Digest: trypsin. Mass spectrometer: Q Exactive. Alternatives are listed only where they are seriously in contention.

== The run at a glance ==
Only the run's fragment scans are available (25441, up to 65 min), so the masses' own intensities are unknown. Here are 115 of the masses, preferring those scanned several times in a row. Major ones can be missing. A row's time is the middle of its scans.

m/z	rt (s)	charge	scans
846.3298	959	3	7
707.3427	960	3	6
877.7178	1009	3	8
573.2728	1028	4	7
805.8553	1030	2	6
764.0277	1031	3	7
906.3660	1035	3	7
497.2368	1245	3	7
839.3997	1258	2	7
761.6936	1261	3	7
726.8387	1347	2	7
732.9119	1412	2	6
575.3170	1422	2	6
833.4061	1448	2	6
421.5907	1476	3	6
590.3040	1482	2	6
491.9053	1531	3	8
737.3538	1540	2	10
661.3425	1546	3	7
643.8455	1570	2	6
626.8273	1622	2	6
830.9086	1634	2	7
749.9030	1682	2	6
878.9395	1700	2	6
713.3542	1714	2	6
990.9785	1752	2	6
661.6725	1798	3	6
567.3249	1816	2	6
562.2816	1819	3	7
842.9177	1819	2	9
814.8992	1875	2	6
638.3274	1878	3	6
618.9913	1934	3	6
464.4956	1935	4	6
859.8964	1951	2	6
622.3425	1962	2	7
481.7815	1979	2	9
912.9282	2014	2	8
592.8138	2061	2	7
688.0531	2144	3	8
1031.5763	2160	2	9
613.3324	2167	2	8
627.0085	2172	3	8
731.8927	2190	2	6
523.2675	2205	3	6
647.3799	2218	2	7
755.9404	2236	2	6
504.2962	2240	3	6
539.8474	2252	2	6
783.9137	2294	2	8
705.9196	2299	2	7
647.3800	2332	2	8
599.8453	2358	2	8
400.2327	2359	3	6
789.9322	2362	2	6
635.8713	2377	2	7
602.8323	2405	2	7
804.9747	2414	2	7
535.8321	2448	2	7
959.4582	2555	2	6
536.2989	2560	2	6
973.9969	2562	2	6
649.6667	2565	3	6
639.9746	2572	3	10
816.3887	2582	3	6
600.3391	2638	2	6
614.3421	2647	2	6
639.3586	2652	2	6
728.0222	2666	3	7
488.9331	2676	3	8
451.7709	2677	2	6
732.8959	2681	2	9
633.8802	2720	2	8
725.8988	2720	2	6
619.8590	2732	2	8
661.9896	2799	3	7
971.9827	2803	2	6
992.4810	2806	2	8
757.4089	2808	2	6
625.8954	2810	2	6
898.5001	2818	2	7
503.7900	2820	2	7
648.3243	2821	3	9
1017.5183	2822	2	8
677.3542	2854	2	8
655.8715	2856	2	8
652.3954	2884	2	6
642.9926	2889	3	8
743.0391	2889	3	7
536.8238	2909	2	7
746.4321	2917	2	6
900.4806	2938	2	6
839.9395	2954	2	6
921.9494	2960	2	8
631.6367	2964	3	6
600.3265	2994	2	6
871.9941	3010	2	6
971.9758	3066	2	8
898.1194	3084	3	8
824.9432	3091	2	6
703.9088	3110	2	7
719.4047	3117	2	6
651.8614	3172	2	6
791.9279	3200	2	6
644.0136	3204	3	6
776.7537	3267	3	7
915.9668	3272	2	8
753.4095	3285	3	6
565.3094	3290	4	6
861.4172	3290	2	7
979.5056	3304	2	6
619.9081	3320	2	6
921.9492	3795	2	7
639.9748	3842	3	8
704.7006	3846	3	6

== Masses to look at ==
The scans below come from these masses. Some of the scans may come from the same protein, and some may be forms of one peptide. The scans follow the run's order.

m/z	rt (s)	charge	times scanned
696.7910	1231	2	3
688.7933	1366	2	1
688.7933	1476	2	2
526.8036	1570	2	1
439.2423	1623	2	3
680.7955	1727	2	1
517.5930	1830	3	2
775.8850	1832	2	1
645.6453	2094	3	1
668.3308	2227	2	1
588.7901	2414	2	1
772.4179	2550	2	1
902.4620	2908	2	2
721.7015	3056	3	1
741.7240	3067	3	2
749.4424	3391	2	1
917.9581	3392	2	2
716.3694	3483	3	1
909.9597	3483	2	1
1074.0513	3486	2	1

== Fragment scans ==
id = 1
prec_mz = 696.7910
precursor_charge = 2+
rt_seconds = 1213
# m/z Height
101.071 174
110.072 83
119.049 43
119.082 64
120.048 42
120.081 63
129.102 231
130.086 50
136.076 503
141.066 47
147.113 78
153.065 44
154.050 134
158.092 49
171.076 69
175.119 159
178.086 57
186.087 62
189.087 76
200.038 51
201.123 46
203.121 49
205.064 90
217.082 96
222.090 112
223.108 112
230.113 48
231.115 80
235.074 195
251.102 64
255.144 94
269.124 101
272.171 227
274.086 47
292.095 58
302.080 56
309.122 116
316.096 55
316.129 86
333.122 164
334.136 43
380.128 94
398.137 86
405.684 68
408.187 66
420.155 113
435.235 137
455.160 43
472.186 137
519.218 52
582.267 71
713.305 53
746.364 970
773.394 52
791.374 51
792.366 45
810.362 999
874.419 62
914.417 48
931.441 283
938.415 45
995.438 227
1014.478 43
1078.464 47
Putative peptide: YSM(+15.99)GQPMM(+15.99)YPR, fairly confident or YSM(+15.99)GQPM(+15.99)MYPR, doubtful
Labelled peaks, assuming the first: 175.119 y1; 272.171 y2; 435.235 y3; 582.267 y4; 713.305 y5; 810.362 y6; 405.684 y6^2+; 938.415 y7; 995.438 y8; 251.102 b2; 398.137 b3; 455.160 b4; 158.092 y1-17; 255.144 y2-17; 746.364 y6-64; 874.419 y7-64; 931.441 y8-64; 334.136 b3-64; 380.128 b3-18; 519.218 b5-64; 223.108 a2; 274.086 internal-SM(+15.99)G-18; 292.095 internal-SM(+15.99)G; 333.122 internal-M(+15.99)GQ; 420.155 internal-SM(+15.99)GQ; 101.071 imm(Q); 136.076 imm(Y)

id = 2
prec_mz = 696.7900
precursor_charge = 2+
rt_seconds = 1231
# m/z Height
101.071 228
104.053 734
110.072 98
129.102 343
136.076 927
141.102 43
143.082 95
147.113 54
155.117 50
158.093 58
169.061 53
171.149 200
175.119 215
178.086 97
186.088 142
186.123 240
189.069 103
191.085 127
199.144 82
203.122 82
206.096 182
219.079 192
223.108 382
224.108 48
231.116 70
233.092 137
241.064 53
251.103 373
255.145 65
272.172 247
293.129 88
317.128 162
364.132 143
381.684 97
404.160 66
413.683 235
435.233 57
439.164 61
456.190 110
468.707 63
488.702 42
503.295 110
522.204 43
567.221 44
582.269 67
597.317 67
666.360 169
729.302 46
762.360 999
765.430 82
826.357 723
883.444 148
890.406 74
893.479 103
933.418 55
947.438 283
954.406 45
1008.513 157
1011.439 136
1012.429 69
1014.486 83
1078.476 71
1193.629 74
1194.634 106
Same precursor as scan 1 and at about the same time. A modification may sit on another residue here, which would move the fragments between the two sites. Shared peaks include that scan's b2, y1, y2, y3 and y4.
Putative peptide: YSMGQPM(+15.99)M(+15.99)YPR, confident
Labelled peaks: 175.119 y1; 272.172 y2; 435.233 y3; 582.269 y4; 729.302 y5; 826.357 y6; 413.683 y6^2+; 954.406 y7; 1011.439 y8; 251.103 b2; 439.164 b4; 567.221 b5; 158.093 y1-17; 255.145 y2-17; 762.360 y6-64; 381.684 y6-64^2+; 947.438 y8-64; 1078.476 y9-64; 233.092 b2-18; 364.132 b3-18; 223.108 a2; 186.088 internal-GQ; 189.069 internal-MG; 191.085 internal-SM-28; 219.079 internal-SM; 317.128 internal-MGQ; 404.160 internal-SMGQ; 101.071 imm(Q); 104.053 imm(M); 136.076 imm(Y)

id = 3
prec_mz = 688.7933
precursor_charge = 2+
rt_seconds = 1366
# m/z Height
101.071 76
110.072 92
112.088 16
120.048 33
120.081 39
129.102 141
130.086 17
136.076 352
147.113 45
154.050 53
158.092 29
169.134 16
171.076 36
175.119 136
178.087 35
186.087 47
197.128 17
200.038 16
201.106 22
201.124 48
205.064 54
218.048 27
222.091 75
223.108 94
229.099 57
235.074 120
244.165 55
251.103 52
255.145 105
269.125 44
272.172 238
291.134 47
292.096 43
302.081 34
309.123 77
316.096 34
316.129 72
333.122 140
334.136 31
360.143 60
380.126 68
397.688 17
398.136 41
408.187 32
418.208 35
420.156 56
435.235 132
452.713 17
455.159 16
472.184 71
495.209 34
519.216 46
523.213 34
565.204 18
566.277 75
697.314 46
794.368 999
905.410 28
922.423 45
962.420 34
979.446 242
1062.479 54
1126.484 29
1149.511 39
Compared with scan 2, the neutral mass is about 15.99 Da lighter. Recurring here: that scan's b2, y1, y2 and y3. Moved by the same mass: scan 2's y4 to 566.277.
Putative peptide: YSM(+15.99)GQPMMYPR, confident
Labelled peaks: 175.119 y1; 272.172 y2; 435.235 y3; 566.277 y4; 697.314 y5; 794.368 y6; 397.688 y6^2+; 922.423 y7; 979.446 y8; 1126.484 y9; 251.103 b2; 398.136 b3; 455.159 b4; 158.092 y1-17; 255.145 y2-17; 418.208 y3-17; 962.420 y8-17; 1062.479 y9-64; 1149.511 y10-64; 380.126 b3-18; 519.216 b5-64; 565.204 b5-18; 223.108 a2; 186.087 internal-GQ; 201.106 internal-PM-28; 205.064 internal-M(+15.99)G; 229.099 internal-PM; 235.074 internal-SM(+15.99); 292.096 internal-SM(+15.99)G; 333.122 internal-M(+15.99)GQ; 360.143 internal-PMM; 420.156 internal-SM(+15.99)GQ; 101.071 imm(Q); 112.088 imm(R-17); 136.076 imm(Y)

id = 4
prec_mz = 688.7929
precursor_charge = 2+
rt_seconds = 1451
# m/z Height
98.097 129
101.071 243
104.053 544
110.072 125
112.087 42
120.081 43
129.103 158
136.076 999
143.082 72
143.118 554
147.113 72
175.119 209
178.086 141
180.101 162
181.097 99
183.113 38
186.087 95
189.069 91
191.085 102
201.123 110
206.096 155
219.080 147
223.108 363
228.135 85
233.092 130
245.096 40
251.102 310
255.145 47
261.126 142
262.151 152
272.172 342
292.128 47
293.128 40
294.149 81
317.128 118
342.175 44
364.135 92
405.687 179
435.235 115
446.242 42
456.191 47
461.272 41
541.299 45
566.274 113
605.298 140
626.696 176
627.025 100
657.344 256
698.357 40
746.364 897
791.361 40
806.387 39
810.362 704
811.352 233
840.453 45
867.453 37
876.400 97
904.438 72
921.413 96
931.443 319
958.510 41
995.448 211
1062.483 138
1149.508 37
Same precursor as scan 3. A modification may sit on another residue here, which would move the fragments between the two sites. Shared peaks include that scan's b2, y1, y2, y3 and y4.
Putative peptide: YSMGQPM(+15.99)MYPR, fairly confident
Labelled peaks: 175.119 y1; 272.172 y2; 435.235 y3; 566.274 y4; 810.362 y6; 405.687 y6^2+; 995.448 y8; 251.102 b2; 255.145 y2-17; 746.364 y6-64; 931.443 y8-64; 1062.483 y9-64; 233.092 b2-18; 364.135 b3-18; 223.108 a2; 186.087 internal-GQ; 189.069 internal-MG; 191.085 internal-SM-28; 219.080 internal-SM; 245.096 internal-PM(+15.99); 317.128 internal-MGQ; 101.071 imm(Q); 104.053 imm(M); 112.087 imm(R-17); 136.076 imm(Y)

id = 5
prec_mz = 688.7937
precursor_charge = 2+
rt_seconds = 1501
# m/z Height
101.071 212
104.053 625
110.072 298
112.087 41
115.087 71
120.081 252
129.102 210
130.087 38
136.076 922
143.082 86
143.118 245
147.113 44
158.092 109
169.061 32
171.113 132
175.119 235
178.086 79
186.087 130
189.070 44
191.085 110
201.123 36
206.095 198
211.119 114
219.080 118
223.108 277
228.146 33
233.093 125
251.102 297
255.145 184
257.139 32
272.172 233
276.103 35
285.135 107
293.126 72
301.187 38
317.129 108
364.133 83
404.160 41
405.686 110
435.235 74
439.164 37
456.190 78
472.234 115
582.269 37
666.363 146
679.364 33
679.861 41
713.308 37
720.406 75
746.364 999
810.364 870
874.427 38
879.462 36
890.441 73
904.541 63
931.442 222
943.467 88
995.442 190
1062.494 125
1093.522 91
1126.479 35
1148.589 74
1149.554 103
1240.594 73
The same precursor as scan 3, but 2 min later. A modification may sit on another residue here, which would move the fragments between the two sites. Recurring here: that scan's b2, y1, y2, y3 and y9.
Putative peptide: YSMGQPMM(+15.99)YPR, fairly confident or YSMGQPM(+15.99)MYPR, doubtful
Labelled peaks, assuming the first: 175.119 y1; 272.172 y2; 435.235 y3; 582.269 y4; 713.308 y5; 810.364 y6; 405.686 y6^2+; 995.442 y8; 1126.479 y9; 251.102 b2; 439.164 b4; 158.092 y1-17; 255.145 y2-17; 746.364 y6-64; 874.427 y7-64; 931.442 y8-64; 233.093 b2-18; 364.133 b3-18; 223.108 a2; 186.087 internal-GQ; 189.070 internal-MG; 191.085 internal-SM-28; 219.080 internal-SM; 276.103 internal-SMG; 317.129 internal-MGQ; 404.160 internal-SMGQ; 101.071 imm(Q); 104.053 imm(M); 112.087 imm(R-17); 136.076 imm(Y)

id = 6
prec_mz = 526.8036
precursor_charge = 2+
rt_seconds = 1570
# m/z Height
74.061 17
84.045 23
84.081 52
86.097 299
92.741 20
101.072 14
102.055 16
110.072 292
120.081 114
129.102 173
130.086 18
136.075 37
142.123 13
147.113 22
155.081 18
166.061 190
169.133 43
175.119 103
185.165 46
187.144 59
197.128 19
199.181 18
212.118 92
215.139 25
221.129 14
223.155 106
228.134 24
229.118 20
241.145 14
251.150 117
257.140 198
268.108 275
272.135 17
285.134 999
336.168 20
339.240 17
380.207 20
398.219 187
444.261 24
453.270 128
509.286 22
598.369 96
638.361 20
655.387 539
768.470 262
Putative peptide: FHLGPVLNR, confident
Labelled peaks: 175.119 y1; 598.369 y5; 655.387 y6; 768.470 y7; 453.270 y8^2+; 285.134 b2; 398.219 b3; 272.135 y2-17; 638.361 y6-17; 380.207 b3-18; 257.140 a2; 155.081 internal-GP; 169.133 internal-PV-28; 197.128 internal-PV; 223.155 internal-HL-28; 228.134 internal-LN; 251.150 internal-HL; 86.097 imm(L/I); 110.072 imm(H); 120.081 imm(F)

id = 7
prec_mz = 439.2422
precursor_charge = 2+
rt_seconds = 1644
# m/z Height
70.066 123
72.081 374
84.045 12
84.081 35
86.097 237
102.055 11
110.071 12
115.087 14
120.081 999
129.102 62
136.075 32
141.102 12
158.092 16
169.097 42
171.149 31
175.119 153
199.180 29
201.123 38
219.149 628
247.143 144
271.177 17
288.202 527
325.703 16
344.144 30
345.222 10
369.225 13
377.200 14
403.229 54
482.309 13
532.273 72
Putative peptide: FVVEDLR, confident
Labelled peaks: 175.119 y1; 288.202 y2; 403.229 y3; 532.273 y4; 247.143 b2; 158.092 y1-17; 271.177 y2-17; 219.149 a2; 344.144 internal-VED; 72.081 imm(V); 84.045 imm(E-18); 86.097 imm(L/I); 102.055 imm(E); 120.081 imm(F)

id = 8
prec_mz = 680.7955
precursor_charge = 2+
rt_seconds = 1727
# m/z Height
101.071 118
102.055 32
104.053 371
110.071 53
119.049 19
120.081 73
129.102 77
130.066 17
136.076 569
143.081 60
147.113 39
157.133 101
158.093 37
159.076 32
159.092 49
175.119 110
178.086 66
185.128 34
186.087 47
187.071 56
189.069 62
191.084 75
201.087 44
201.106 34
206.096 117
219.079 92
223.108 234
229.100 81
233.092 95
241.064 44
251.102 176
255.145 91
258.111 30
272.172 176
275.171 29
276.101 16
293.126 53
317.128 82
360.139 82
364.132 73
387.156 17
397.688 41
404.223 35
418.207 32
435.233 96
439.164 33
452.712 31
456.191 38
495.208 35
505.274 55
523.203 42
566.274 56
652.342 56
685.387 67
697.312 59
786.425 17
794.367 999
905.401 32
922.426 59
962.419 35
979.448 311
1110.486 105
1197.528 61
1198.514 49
Relative to scan 4, the neutral mass is about 15.99 Da lighter. Recurring here: that scan's b2, y1, y2, y3 and y4. Shifted by that mass, divided by the ion's charge: scan 4's y6 to 794.367, y6^2+ to 397.688, y8 to 979.448.
Putative peptide: YSMGQPMMYPR, confident
Labelled peaks: 175.119 y1; 272.172 y2; 435.233 y3; 566.274 y4; 697.312 y5; 794.367 y6; 397.688 y6^2+; 922.426 y7; 979.448 y8; 1110.486 y9; 1197.528 y10; 251.102 b2; 439.164 b4; 158.093 y1-17; 255.145 y2-17; 418.207 y3-17; 905.401 y7-17; 962.419 y8-17; 233.092 b2-18; 364.132 b3-18; 223.108 a2; 186.087 internal-GQ; 189.069 internal-MG; 191.084 internal-SM-28; 201.106 internal-PM-28; 219.079 internal-SM; 229.100 internal-PM; 276.101 internal-SMG; 317.128 internal-MGQ; 360.139 internal-PMM; 523.203 internal-PMMY; 101.071 imm(Q); 104.053 imm(M); 136.076 imm(Y)

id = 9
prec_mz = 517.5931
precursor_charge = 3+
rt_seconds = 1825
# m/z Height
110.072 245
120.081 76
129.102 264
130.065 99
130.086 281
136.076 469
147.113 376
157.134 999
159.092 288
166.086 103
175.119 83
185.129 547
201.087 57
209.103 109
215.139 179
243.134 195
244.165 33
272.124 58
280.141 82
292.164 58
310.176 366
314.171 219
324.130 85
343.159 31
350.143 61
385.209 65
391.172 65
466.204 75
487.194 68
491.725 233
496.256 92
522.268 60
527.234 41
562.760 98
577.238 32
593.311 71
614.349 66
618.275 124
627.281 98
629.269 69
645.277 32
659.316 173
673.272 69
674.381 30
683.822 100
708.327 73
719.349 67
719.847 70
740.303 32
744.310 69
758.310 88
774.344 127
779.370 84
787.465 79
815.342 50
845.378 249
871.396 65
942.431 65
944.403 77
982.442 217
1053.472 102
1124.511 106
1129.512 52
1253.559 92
Putative peptide: IAIEAAHADYWYK, confident
Labelled peaks: 147.113 y1; 310.176 y2; 496.256 y3; 659.316 y4; 774.344 y5; 845.378 y6; 982.442 y7; 491.725 y7^2+; 1053.472 y8; 1124.511 y9; 562.760 y9^2+; 1253.559 y10; 627.281 y10^2+; 683.822 y11^2+; 719.349 y12^2+; 185.129 b2; 129.102 y1-18; 130.086 y1-17; 292.164 y2-18; 618.275 y10-18^2+; 157.134 a2; 201.087 internal-EA; 209.103 internal-AH; 215.139 internal-IE-28; 243.134 internal-IE; 272.124 internal-EAA; 280.141 internal-AAH; 314.171 internal-AIE; 324.130 internal-HAD; 385.209 internal-AIEA; 487.194 internal-HADY; 110.072 imm(H); 136.076 imm(Y); 159.092 imm(W); 719.847 y12^2+ iso1

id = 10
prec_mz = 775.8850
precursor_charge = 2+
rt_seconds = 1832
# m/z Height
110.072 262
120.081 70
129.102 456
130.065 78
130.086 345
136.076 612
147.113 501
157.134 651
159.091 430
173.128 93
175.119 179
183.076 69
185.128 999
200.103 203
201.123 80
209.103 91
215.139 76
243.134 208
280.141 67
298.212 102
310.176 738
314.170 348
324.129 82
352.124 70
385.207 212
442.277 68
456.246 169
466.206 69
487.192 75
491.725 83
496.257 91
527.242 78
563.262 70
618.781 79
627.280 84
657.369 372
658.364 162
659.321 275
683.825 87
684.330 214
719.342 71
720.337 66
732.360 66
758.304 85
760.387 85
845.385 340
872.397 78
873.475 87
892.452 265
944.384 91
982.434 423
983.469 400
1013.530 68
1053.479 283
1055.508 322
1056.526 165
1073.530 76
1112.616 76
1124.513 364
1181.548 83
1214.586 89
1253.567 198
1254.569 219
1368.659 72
The same neutral mass as scan 9, in a different charge state and at about the same time. Shared peaks include scan 9's y7, y7^2+, y8, y9, y10, y10^2+, y11^2+ and y12^2+.
Putative peptide: IAIEAAHADYWYK, confident
Labelled peaks: 147.113 y1; 310.176 y2; 496.257 y3; 659.321 y4; 845.385 y6; 982.434 y7; 491.725 y7^2+; 1053.479 y8; 527.242 y8^2+; 1124.513 y9; 1253.567 y10; 627.280 y10^2+; 683.825 y11^2+; 719.342 y12^2+; 185.128 b2; 298.212 b3; 892.452 b9; 1055.508 b10; 129.102 y1-18; 130.086 y1-17; 157.134 a2; 209.103 internal-AH; 215.139 internal-IE-28; 243.134 internal-IE; 280.141 internal-AAH; 314.170 internal-AIE; 324.129 internal-HAD; 385.207 internal-AIEA; 487.192 internal-HADY; 110.072 imm(H); 136.076 imm(Y); 159.091 imm(W); 1254.569 y10 iso1

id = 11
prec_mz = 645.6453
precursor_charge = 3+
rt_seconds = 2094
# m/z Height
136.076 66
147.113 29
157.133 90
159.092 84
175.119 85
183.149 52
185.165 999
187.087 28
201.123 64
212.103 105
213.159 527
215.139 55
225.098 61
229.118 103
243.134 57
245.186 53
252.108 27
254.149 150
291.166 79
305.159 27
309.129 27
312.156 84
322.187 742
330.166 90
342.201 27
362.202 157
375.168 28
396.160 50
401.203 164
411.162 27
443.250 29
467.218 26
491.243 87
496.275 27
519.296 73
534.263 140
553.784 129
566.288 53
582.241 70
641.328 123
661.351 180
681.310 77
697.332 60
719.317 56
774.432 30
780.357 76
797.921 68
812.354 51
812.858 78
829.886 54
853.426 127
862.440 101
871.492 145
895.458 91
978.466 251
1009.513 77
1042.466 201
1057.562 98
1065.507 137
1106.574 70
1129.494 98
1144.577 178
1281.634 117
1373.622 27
Putative peptide: LVVWGNHSPTMYPDYR, leaning
Labelled peaks: 175.119 y1; 1042.466 y8; 1129.494 y9; 719.317 y12^2+; 812.354 y13^2+; 213.159 b2; 185.165 a2; 309.129 internal-GNH; 396.160 internal-TMY; 136.076 imm(Y); 159.092 imm(W); 812.858 y13^2+ iso1
Likely also present: VIESLIHSGEPLGLEAGSK/3 at m/z 646.02, with 147.113 y1; 291.166 y3; 342.201 b3; 362.202 y4; 491.243 y5; 661.351 y7; 774.432 y8; 871.492 y9; 1144.577 y12

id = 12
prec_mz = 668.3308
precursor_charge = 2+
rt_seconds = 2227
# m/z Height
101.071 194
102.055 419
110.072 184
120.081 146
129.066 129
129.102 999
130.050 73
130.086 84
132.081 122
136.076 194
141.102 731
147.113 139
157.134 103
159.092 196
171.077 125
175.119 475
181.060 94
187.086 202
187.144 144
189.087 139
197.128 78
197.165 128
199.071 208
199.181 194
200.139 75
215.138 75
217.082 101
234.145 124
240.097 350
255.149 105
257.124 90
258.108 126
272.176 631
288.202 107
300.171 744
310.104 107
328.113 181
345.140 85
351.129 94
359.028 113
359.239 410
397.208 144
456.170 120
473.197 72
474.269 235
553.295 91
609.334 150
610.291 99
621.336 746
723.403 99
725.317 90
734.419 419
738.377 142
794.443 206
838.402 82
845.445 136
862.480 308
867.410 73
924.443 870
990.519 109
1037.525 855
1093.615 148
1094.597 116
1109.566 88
Putative peptide: ESEQQIFDALR, confident
Labelled peaks: 175.119 y1; 288.202 y2; 359.239 y3; 474.269 y4; 621.336 y5; 734.419 y6; 862.480 y7; 217.082 b2; 845.445 y7-17; 199.071 b2-18; 328.113 b3-18; 456.170 b4-18; 102.055 a1; 189.087 a2; 345.140 internal-SEQ; 473.197 internal-SEQQ; 101.071 imm(Q); 120.081 imm(F)
Likely also present: KIWLAGLGVYSK/2 at m/z 667.90, with 147.113 y1; 234.145 y2; 397.208 y3; 553.295 y5; 723.403 y7; 794.443 y8

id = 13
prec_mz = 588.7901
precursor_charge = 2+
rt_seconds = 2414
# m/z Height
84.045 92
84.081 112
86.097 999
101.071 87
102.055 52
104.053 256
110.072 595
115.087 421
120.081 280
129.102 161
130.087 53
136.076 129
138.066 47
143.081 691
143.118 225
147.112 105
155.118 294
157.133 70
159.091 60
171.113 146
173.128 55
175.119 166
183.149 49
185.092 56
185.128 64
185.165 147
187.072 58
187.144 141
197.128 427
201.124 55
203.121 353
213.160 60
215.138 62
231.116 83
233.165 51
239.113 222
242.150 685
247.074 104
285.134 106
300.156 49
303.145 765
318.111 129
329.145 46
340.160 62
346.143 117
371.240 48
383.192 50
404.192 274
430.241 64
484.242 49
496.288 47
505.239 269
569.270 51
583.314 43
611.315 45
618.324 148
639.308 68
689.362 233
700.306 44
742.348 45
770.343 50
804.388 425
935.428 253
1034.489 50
Putative peptide: AAVMDALTTHF, confident
Labelled peaks: 303.145 y2; 404.192 y3; 505.239 y4; 618.324 y5; 689.362 y6; 804.388 y7; 935.428 y8; 1034.489 y9; 143.081 b2; 242.150 b3; 285.134 y2-18; 115.087 a2; 143.118 internal-AV-28; 157.133 internal-AL-28; 171.113 internal-AV; 185.128 internal-AL; 187.072 internal-DA; 187.144 internal-LT-28; 197.128 internal-LT-18; 203.121 internal-VM-28; 215.138 internal-LT; 231.116 internal-VM; 239.113 internal-TH; 247.074 internal-MD; 300.156 internal-DAL; 318.111 internal-MDA; 340.160 internal-TTH; 346.143 internal-VMD; 86.097 imm(L/I); 104.053 imm(M); 110.072 imm(H); 120.081 imm(F)

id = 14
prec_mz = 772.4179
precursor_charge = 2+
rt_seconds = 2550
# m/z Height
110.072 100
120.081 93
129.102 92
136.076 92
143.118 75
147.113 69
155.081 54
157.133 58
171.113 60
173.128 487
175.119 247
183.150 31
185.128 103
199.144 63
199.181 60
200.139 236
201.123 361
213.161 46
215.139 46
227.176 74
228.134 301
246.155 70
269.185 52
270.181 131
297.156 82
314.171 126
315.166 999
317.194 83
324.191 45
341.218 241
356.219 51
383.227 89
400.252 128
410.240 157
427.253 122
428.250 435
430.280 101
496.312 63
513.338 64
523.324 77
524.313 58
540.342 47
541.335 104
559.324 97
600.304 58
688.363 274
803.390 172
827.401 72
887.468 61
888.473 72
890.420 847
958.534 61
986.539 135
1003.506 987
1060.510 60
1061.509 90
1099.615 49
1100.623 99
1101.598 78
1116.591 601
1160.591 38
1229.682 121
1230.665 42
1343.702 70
Putative peptide: SINLLISDEELAAR, confident
Labelled peaks: 175.119 y1; 246.155 y2; 317.194 y3; 430.280 y4; 559.324 y5; 688.363 y6; 803.390 y7; 890.420 y8; 1003.506 y9; 1116.591 y10; 1229.682 y11; 201.123 b2; 315.166 b3; 428.250 b4; 541.335 b5; 297.156 b3-18; 410.240 b4-18; 523.324 b5-18; 524.313 b5-17; 173.128 a2; 400.252 a4; 513.338 a5; 157.133 internal-LA-28; 185.128 internal-LA; 199.181 internal-LL-28; 200.139 internal-IN-28; 227.176 internal-LL; 228.134 internal-IN; 314.171 internal-ELA; 341.218 internal-INL

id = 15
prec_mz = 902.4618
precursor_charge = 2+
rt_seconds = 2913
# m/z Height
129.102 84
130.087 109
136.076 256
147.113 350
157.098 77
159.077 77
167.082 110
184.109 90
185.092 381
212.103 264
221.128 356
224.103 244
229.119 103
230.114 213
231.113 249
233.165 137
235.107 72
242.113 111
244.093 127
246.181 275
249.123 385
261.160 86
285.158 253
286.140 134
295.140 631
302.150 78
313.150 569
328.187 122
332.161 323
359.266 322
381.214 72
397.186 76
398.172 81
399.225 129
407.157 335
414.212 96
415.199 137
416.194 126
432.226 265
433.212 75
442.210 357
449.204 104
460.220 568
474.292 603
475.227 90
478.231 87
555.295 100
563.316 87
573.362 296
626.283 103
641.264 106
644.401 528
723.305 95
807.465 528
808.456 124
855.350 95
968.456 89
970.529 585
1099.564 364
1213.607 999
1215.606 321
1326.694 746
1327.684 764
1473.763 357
Putative peptide: AGTTFLNEYYAVDLVK, confident
Labelled peaks: 147.113 y1; 246.181 y2; 359.266 y3; 474.292 y4; 573.362 y5; 644.401 y6; 807.465 y7; 970.529 y8; 1099.564 y9; 1213.607 y10; 1326.694 y11; 1473.763 y12; 230.114 b3; 478.231 b5; 129.102 y1-18; 130.087 y1-17; 212.103 b3-18; 313.150 b4-18; 460.220 b5-18; 159.077 internal-GT; 221.128 internal-TF-28; 229.119 internal-DL; 231.113 internal-TF-18; 233.165 internal-FL-28; 235.107 internal-YA; 244.093 internal-NE; 249.123 internal-TF; 261.160 internal-FL; 286.140 internal-AVD; 328.187 internal-VDL; 398.172 internal-YYA; 399.225 internal-AVDL; 407.157 internal-NEY; 449.204 internal-YAVD; 136.076 imm(Y)

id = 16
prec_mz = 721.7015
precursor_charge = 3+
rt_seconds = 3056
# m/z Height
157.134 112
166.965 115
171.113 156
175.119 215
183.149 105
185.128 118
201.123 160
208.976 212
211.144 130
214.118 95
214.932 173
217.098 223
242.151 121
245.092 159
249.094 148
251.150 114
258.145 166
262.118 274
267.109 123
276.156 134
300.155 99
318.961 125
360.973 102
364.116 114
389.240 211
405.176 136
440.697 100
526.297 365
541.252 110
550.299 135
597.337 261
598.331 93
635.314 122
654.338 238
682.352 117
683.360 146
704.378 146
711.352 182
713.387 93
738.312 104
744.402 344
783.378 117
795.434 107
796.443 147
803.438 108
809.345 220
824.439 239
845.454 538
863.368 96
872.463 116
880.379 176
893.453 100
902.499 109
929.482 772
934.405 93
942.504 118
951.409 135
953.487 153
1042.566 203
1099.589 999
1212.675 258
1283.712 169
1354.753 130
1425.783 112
Putative peptide: FNM(+15.99)TDIAAAIGLGQFAHIEK, confident
Labelled peaks: 276.156 y2; 389.240 y3; 526.297 y4; 597.337 y5; 744.402 y6; 872.463 y7; 929.482 y8; 1042.566 y9; 1099.589 y10; 550.299 y10^2+; 1212.675 y11; 1283.712 y12; 1354.753 y13; 1425.783 y14; 713.387 y14^2+; 262.118 b2; 738.312 b6; 809.345 b7; 880.379 b8; 258.145 y2-18; 598.331 y11-17^2+; 245.092 b2-17; 863.368 b8-17; 934.405 b9-17; 157.134 internal-IA-28; 171.113 internal-IG; 185.128 internal-IA; 214.118 internal-AAA; 242.151 internal-AIG; 251.150 internal-HI; 300.155 internal-DIA; 364.116 internal-M(+15.99)TD

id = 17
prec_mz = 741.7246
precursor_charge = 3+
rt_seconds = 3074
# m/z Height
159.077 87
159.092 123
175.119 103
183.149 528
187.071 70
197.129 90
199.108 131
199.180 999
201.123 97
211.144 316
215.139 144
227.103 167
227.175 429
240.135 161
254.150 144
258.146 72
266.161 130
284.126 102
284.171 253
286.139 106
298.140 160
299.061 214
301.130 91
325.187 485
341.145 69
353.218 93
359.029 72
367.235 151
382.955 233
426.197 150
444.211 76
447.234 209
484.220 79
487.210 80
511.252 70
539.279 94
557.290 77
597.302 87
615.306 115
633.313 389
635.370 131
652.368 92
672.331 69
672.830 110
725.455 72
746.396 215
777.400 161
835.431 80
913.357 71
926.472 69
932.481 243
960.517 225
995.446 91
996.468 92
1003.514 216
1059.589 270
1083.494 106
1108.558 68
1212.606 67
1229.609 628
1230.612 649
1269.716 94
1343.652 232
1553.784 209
Putative peptide: unknown

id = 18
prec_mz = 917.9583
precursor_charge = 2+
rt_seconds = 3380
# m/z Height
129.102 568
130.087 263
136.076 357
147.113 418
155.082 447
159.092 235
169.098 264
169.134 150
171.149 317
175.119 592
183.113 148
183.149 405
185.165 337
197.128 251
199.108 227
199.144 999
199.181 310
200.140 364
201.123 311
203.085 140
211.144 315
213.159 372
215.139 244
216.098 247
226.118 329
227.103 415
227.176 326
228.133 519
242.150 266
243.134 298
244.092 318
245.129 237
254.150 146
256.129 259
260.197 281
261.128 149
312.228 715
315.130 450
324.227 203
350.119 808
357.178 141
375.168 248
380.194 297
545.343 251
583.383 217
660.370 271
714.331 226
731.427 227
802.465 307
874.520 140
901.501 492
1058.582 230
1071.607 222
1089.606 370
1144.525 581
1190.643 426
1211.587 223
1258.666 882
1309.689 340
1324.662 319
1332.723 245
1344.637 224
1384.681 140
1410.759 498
Putative peptide: MAM(+15.99)LNPSDSIVDWVLK, fairly confident
Labelled peaks: 147.113 y1; 260.197 y2; 545.343 y4; 660.370 y5; 1258.666 y11; 203.085 b2; 350.119 b3; 129.102 y1-18; 130.087 y1-17; 159.092 imm(W)

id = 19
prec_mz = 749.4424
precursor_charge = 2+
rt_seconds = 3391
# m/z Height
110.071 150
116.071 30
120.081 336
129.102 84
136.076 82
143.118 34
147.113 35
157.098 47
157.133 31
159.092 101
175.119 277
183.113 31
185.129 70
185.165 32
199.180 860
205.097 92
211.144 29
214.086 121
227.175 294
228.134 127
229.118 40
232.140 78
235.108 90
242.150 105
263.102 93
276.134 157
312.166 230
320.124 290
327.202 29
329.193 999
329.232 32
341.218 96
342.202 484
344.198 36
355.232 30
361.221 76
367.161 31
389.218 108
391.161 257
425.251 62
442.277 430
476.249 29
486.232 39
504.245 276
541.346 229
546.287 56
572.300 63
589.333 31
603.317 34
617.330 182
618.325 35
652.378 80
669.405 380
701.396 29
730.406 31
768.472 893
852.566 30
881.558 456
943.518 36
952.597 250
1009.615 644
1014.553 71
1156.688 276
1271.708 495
Putative peptide: LLDFGAIVQVLPGR, confident
Labelled peaks: 175.119 y1; 232.140 y2; 329.193 y3; 442.277 y4; 541.346 y5; 669.405 y6; 768.472 y7; 881.558 y8; 952.597 y9; 1009.615 y10; 1156.688 y11; 1271.708 y12; 227.175 b2; 342.202 b3; 546.287 b5; 617.330 b6; 312.166 y3-17; 425.251 y4-17; 652.378 y6-17; 199.180 a2; 589.333 a6; 157.133 internal-AI-28; 185.129 internal-AI; 205.097 internal-FG; 211.144 internal-LP; 228.134 internal-VQ; 229.118 internal-LD; 235.108 internal-DF-28; 242.150 internal-GAI; 263.102 internal-DF; 276.134 internal-FGA; 320.124 internal-DFG; 327.202 internal-VQV; 341.218 internal-IVQ; 389.218 internal-FGAI; 391.161 internal-DFGA; 120.081 imm(F)

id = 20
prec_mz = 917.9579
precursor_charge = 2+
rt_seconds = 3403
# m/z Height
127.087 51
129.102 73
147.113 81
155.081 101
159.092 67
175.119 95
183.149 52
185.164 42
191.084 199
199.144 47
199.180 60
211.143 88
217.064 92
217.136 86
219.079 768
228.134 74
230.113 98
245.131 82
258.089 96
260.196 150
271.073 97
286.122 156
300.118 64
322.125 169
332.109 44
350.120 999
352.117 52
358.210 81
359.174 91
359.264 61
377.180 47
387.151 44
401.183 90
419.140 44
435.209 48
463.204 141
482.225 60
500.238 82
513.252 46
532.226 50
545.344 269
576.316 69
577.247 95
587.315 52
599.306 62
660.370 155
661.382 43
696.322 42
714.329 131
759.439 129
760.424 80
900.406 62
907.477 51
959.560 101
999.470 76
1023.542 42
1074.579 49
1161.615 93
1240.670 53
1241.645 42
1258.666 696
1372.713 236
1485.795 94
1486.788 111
The same precursor as scan 18 and at about the same time. A modification may sit on another residue here, which would move the fragments between the two sites. Recurring here: scan 18's b3, y1, y2, y4, y5 and y11.
Putative peptide: M(+15.99)AMLNPSDSIVDWVLK, confident
Labelled peaks: 147.113 y1; 260.196 y2; 359.264 y3; 545.344 y4; 660.370 y5; 759.439 y6; 959.560 y8; 1074.579 y9; 1161.615 y10; 1258.666 y11; 1372.713 y12; 1485.795 y13; 219.079 b2; 350.120 b3; 463.204 b4; 577.247 b5; 129.102 y1-18; 1241.645 y11-17; 155.081 b2-64; 286.122 b3-64; 332.109 b3-18; 513.252 b5-64; 191.084 a2; 322.125 a3; 435.209 a4; 217.136 internal-ML-28; 228.134 internal-LN; 245.131 internal-ML; 300.118 internal-PSD; 359.174 internal-MLN; 387.151 internal-PSDS; 401.183 internal-VDW; 500.238 internal-PSDSI; 599.306 internal-PSDSIV; 159.092 imm(W); 1486.788 y13 iso1

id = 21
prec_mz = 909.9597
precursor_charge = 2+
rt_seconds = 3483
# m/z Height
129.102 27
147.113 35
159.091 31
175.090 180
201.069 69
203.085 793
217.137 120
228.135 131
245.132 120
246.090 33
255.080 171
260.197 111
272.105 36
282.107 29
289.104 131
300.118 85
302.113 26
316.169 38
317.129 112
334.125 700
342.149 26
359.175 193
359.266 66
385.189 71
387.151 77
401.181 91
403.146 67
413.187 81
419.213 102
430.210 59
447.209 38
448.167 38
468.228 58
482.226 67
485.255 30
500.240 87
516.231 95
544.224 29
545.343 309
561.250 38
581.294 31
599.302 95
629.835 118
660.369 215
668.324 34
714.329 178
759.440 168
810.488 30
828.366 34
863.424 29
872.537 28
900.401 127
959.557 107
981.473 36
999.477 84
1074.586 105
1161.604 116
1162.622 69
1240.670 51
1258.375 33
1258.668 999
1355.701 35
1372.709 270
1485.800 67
Relative to scan 20, the neutral mass is about 16.00 Da lighter. Shared peaks include scan 20's y5, y6, y8, y9, y10, y11, y12 and y13. Shifted by that mass: that scan's b2 to 203.085, b3 to 334.125, b4 to 447.209, b5 to 561.250.
Putative peptide: MAMLNPSDSIVDWVLK, confident
Labelled peaks: 147.113 y1; 260.197 y2; 359.266 y3; 545.343 y4; 660.369 y5; 759.440 y6; 959.557 y8; 1074.586 y9; 1161.604 y10; 1258.668 y11; 629.835 y11^2+; 1372.709 y12; 1485.800 y13; 203.085 b2; 334.125 b3; 447.209 b4; 561.250 b5; 129.102 y1-18; 544.224 b5-17; 175.090 a2; 419.213 a4; 217.137 internal-ML-28; 228.135 internal-LN; 245.132 internal-ML; 282.107 internal-PSD-18; 300.118 internal-PSD; 302.113 internal-DW; 316.169 internal-AML; 359.175 internal-MLN; 387.151 internal-PSDS; 401.181 internal-VDW; 430.210 internal-AMLN; 599.302 internal-PSDSIV; 159.091 imm(W)

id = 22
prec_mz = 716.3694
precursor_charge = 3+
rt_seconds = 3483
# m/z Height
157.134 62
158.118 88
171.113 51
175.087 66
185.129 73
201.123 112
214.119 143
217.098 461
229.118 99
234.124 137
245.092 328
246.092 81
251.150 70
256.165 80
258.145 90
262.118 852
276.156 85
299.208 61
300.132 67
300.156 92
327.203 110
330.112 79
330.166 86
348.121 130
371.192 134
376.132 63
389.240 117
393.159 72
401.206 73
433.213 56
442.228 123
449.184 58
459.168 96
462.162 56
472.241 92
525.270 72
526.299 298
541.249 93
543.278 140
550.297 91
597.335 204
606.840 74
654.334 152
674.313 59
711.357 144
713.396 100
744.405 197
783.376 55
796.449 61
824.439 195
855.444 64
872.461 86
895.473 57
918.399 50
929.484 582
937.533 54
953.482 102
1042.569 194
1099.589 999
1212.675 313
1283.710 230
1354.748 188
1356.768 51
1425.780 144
Relative to scan 16, this peptide measures about 16.00 Da lighter. The peaks in common include that scan's y9, y10, y10^2+, y11, y12, y13, y14 and y14^2+.
Putative peptide: FNMTDIAAAIGLGQFAHIEK, confident
Labelled peaks: 276.156 y2; 389.240 y3; 526.299 y4; 597.335 y5; 744.405 y6; 872.461 y7; 929.484 y8; 1042.569 y9; 1099.589 y10; 550.297 y10^2+; 1212.675 y11; 606.840 y11^2+; 1283.710 y12; 1354.748 y13; 1425.780 y14; 713.396 y14^2+; 262.118 b2; 393.159 b3; 258.145 y2-18; 855.444 y7-17; 245.092 b2-17; 376.132 b3-17; 918.399 b9-17; 234.124 a2; 157.134 internal-IA-28; 171.113 internal-IG; 185.129 internal-IA; 201.123 internal-DI-28; 214.119 internal-AAA; 229.118 internal-DI; 246.092 internal-NM; 251.150 internal-HI; 256.165 internal-IAA; 300.156 internal-DIA; 327.203 internal-IAAA; 330.112 internal-MTD-18; 330.166 internal-TDI; 348.121 internal-MTD; 371.192 internal-DIAA; 401.206 internal-TDIA; 462.162 internal-NMTD

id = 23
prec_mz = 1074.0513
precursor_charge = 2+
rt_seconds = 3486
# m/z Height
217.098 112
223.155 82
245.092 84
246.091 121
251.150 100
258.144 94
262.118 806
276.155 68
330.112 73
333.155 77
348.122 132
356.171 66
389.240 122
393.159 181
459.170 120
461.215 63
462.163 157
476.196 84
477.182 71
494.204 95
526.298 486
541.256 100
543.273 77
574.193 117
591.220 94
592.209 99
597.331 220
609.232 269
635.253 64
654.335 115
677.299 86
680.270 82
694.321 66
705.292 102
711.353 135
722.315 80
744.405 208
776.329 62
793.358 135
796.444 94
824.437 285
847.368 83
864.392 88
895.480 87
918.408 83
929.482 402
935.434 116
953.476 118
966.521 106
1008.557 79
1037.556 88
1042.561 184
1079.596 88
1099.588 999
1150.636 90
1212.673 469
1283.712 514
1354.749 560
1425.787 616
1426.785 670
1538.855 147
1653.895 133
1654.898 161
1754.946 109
Same neutral mass as scan 22, at another charge and at about the same time. Shared peaks include scan 22's y6, y8, y9, y10, y11, y12, y13 and y14.
Putative peptide: FNMTDIAAAIGLGQFAHIEK, confident
Labelled peaks: 276.155 y2; 389.240 y3; 526.298 y4; 597.331 y5; 744.405 y6; 929.482 y8; 1042.561 y9; 1099.588 y10; 1212.673 y11; 1283.712 y12; 1354.749 y13; 1425.787 y14; 1538.855 y15; 1653.895 y16; 1754.946 y17; 262.118 b2; 393.159 b3; 494.204 b4; 609.232 b5; 722.315 b6; 793.358 b7; 864.392 b8; 935.434 b9; 258.144 y2-18; 245.092 b2-17; 476.196 b4-18; 477.182 b4-17; 591.220 b5-18; 592.209 b5-17; 705.292 b6-17; 776.329 b7-17; 847.368 b8-17; 918.408 b9-17; 694.321 a6; 223.155 internal-HI-28; 246.091 internal-NM; 251.150 internal-HI; 330.112 internal-MTD-18; 333.155 internal-GQF; 348.122 internal-MTD; 356.171 internal-FAH; 462.163 internal-NMTD; 1426.785 y14 iso1; 1654.898 y16 iso1

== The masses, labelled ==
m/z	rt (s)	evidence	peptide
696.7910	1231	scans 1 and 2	YSMGQPM(+15.99)M(+15.99)YPR
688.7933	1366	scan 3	YSM(+15.99)GQPMMYPR
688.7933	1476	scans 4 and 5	YSMGQPM(+15.99)MYPR
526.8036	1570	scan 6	FHLGPVLNR
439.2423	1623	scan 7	FVVEDLR
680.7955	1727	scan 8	YSMGQPMMYPR
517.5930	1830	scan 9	IAIEAAHADYWYK
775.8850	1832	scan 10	IAIEAAHADYWYK
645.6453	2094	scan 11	LVVWGNHSPTMYPDYR (uncertain)
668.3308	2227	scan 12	ESEQQIFDALR
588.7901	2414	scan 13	AAVMDALTTHF
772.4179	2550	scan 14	SINLLISDEELAAR
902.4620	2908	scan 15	AGTTFLNEYYAVDLVK
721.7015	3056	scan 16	FNM(+15.99)TDIAAAIGLGQFAHIEK
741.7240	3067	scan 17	unknown
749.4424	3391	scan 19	LLDFGAIVQVLPGR
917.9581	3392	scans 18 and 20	M(+15.99)AMLNPSDSIVDWVLK
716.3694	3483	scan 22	FNMTDIAAAIGLGQFAHIEK
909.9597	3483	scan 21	MAMLNPSDSIVDWVLK
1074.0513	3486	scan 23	FNMTDIAAAIGLGQFAHIEK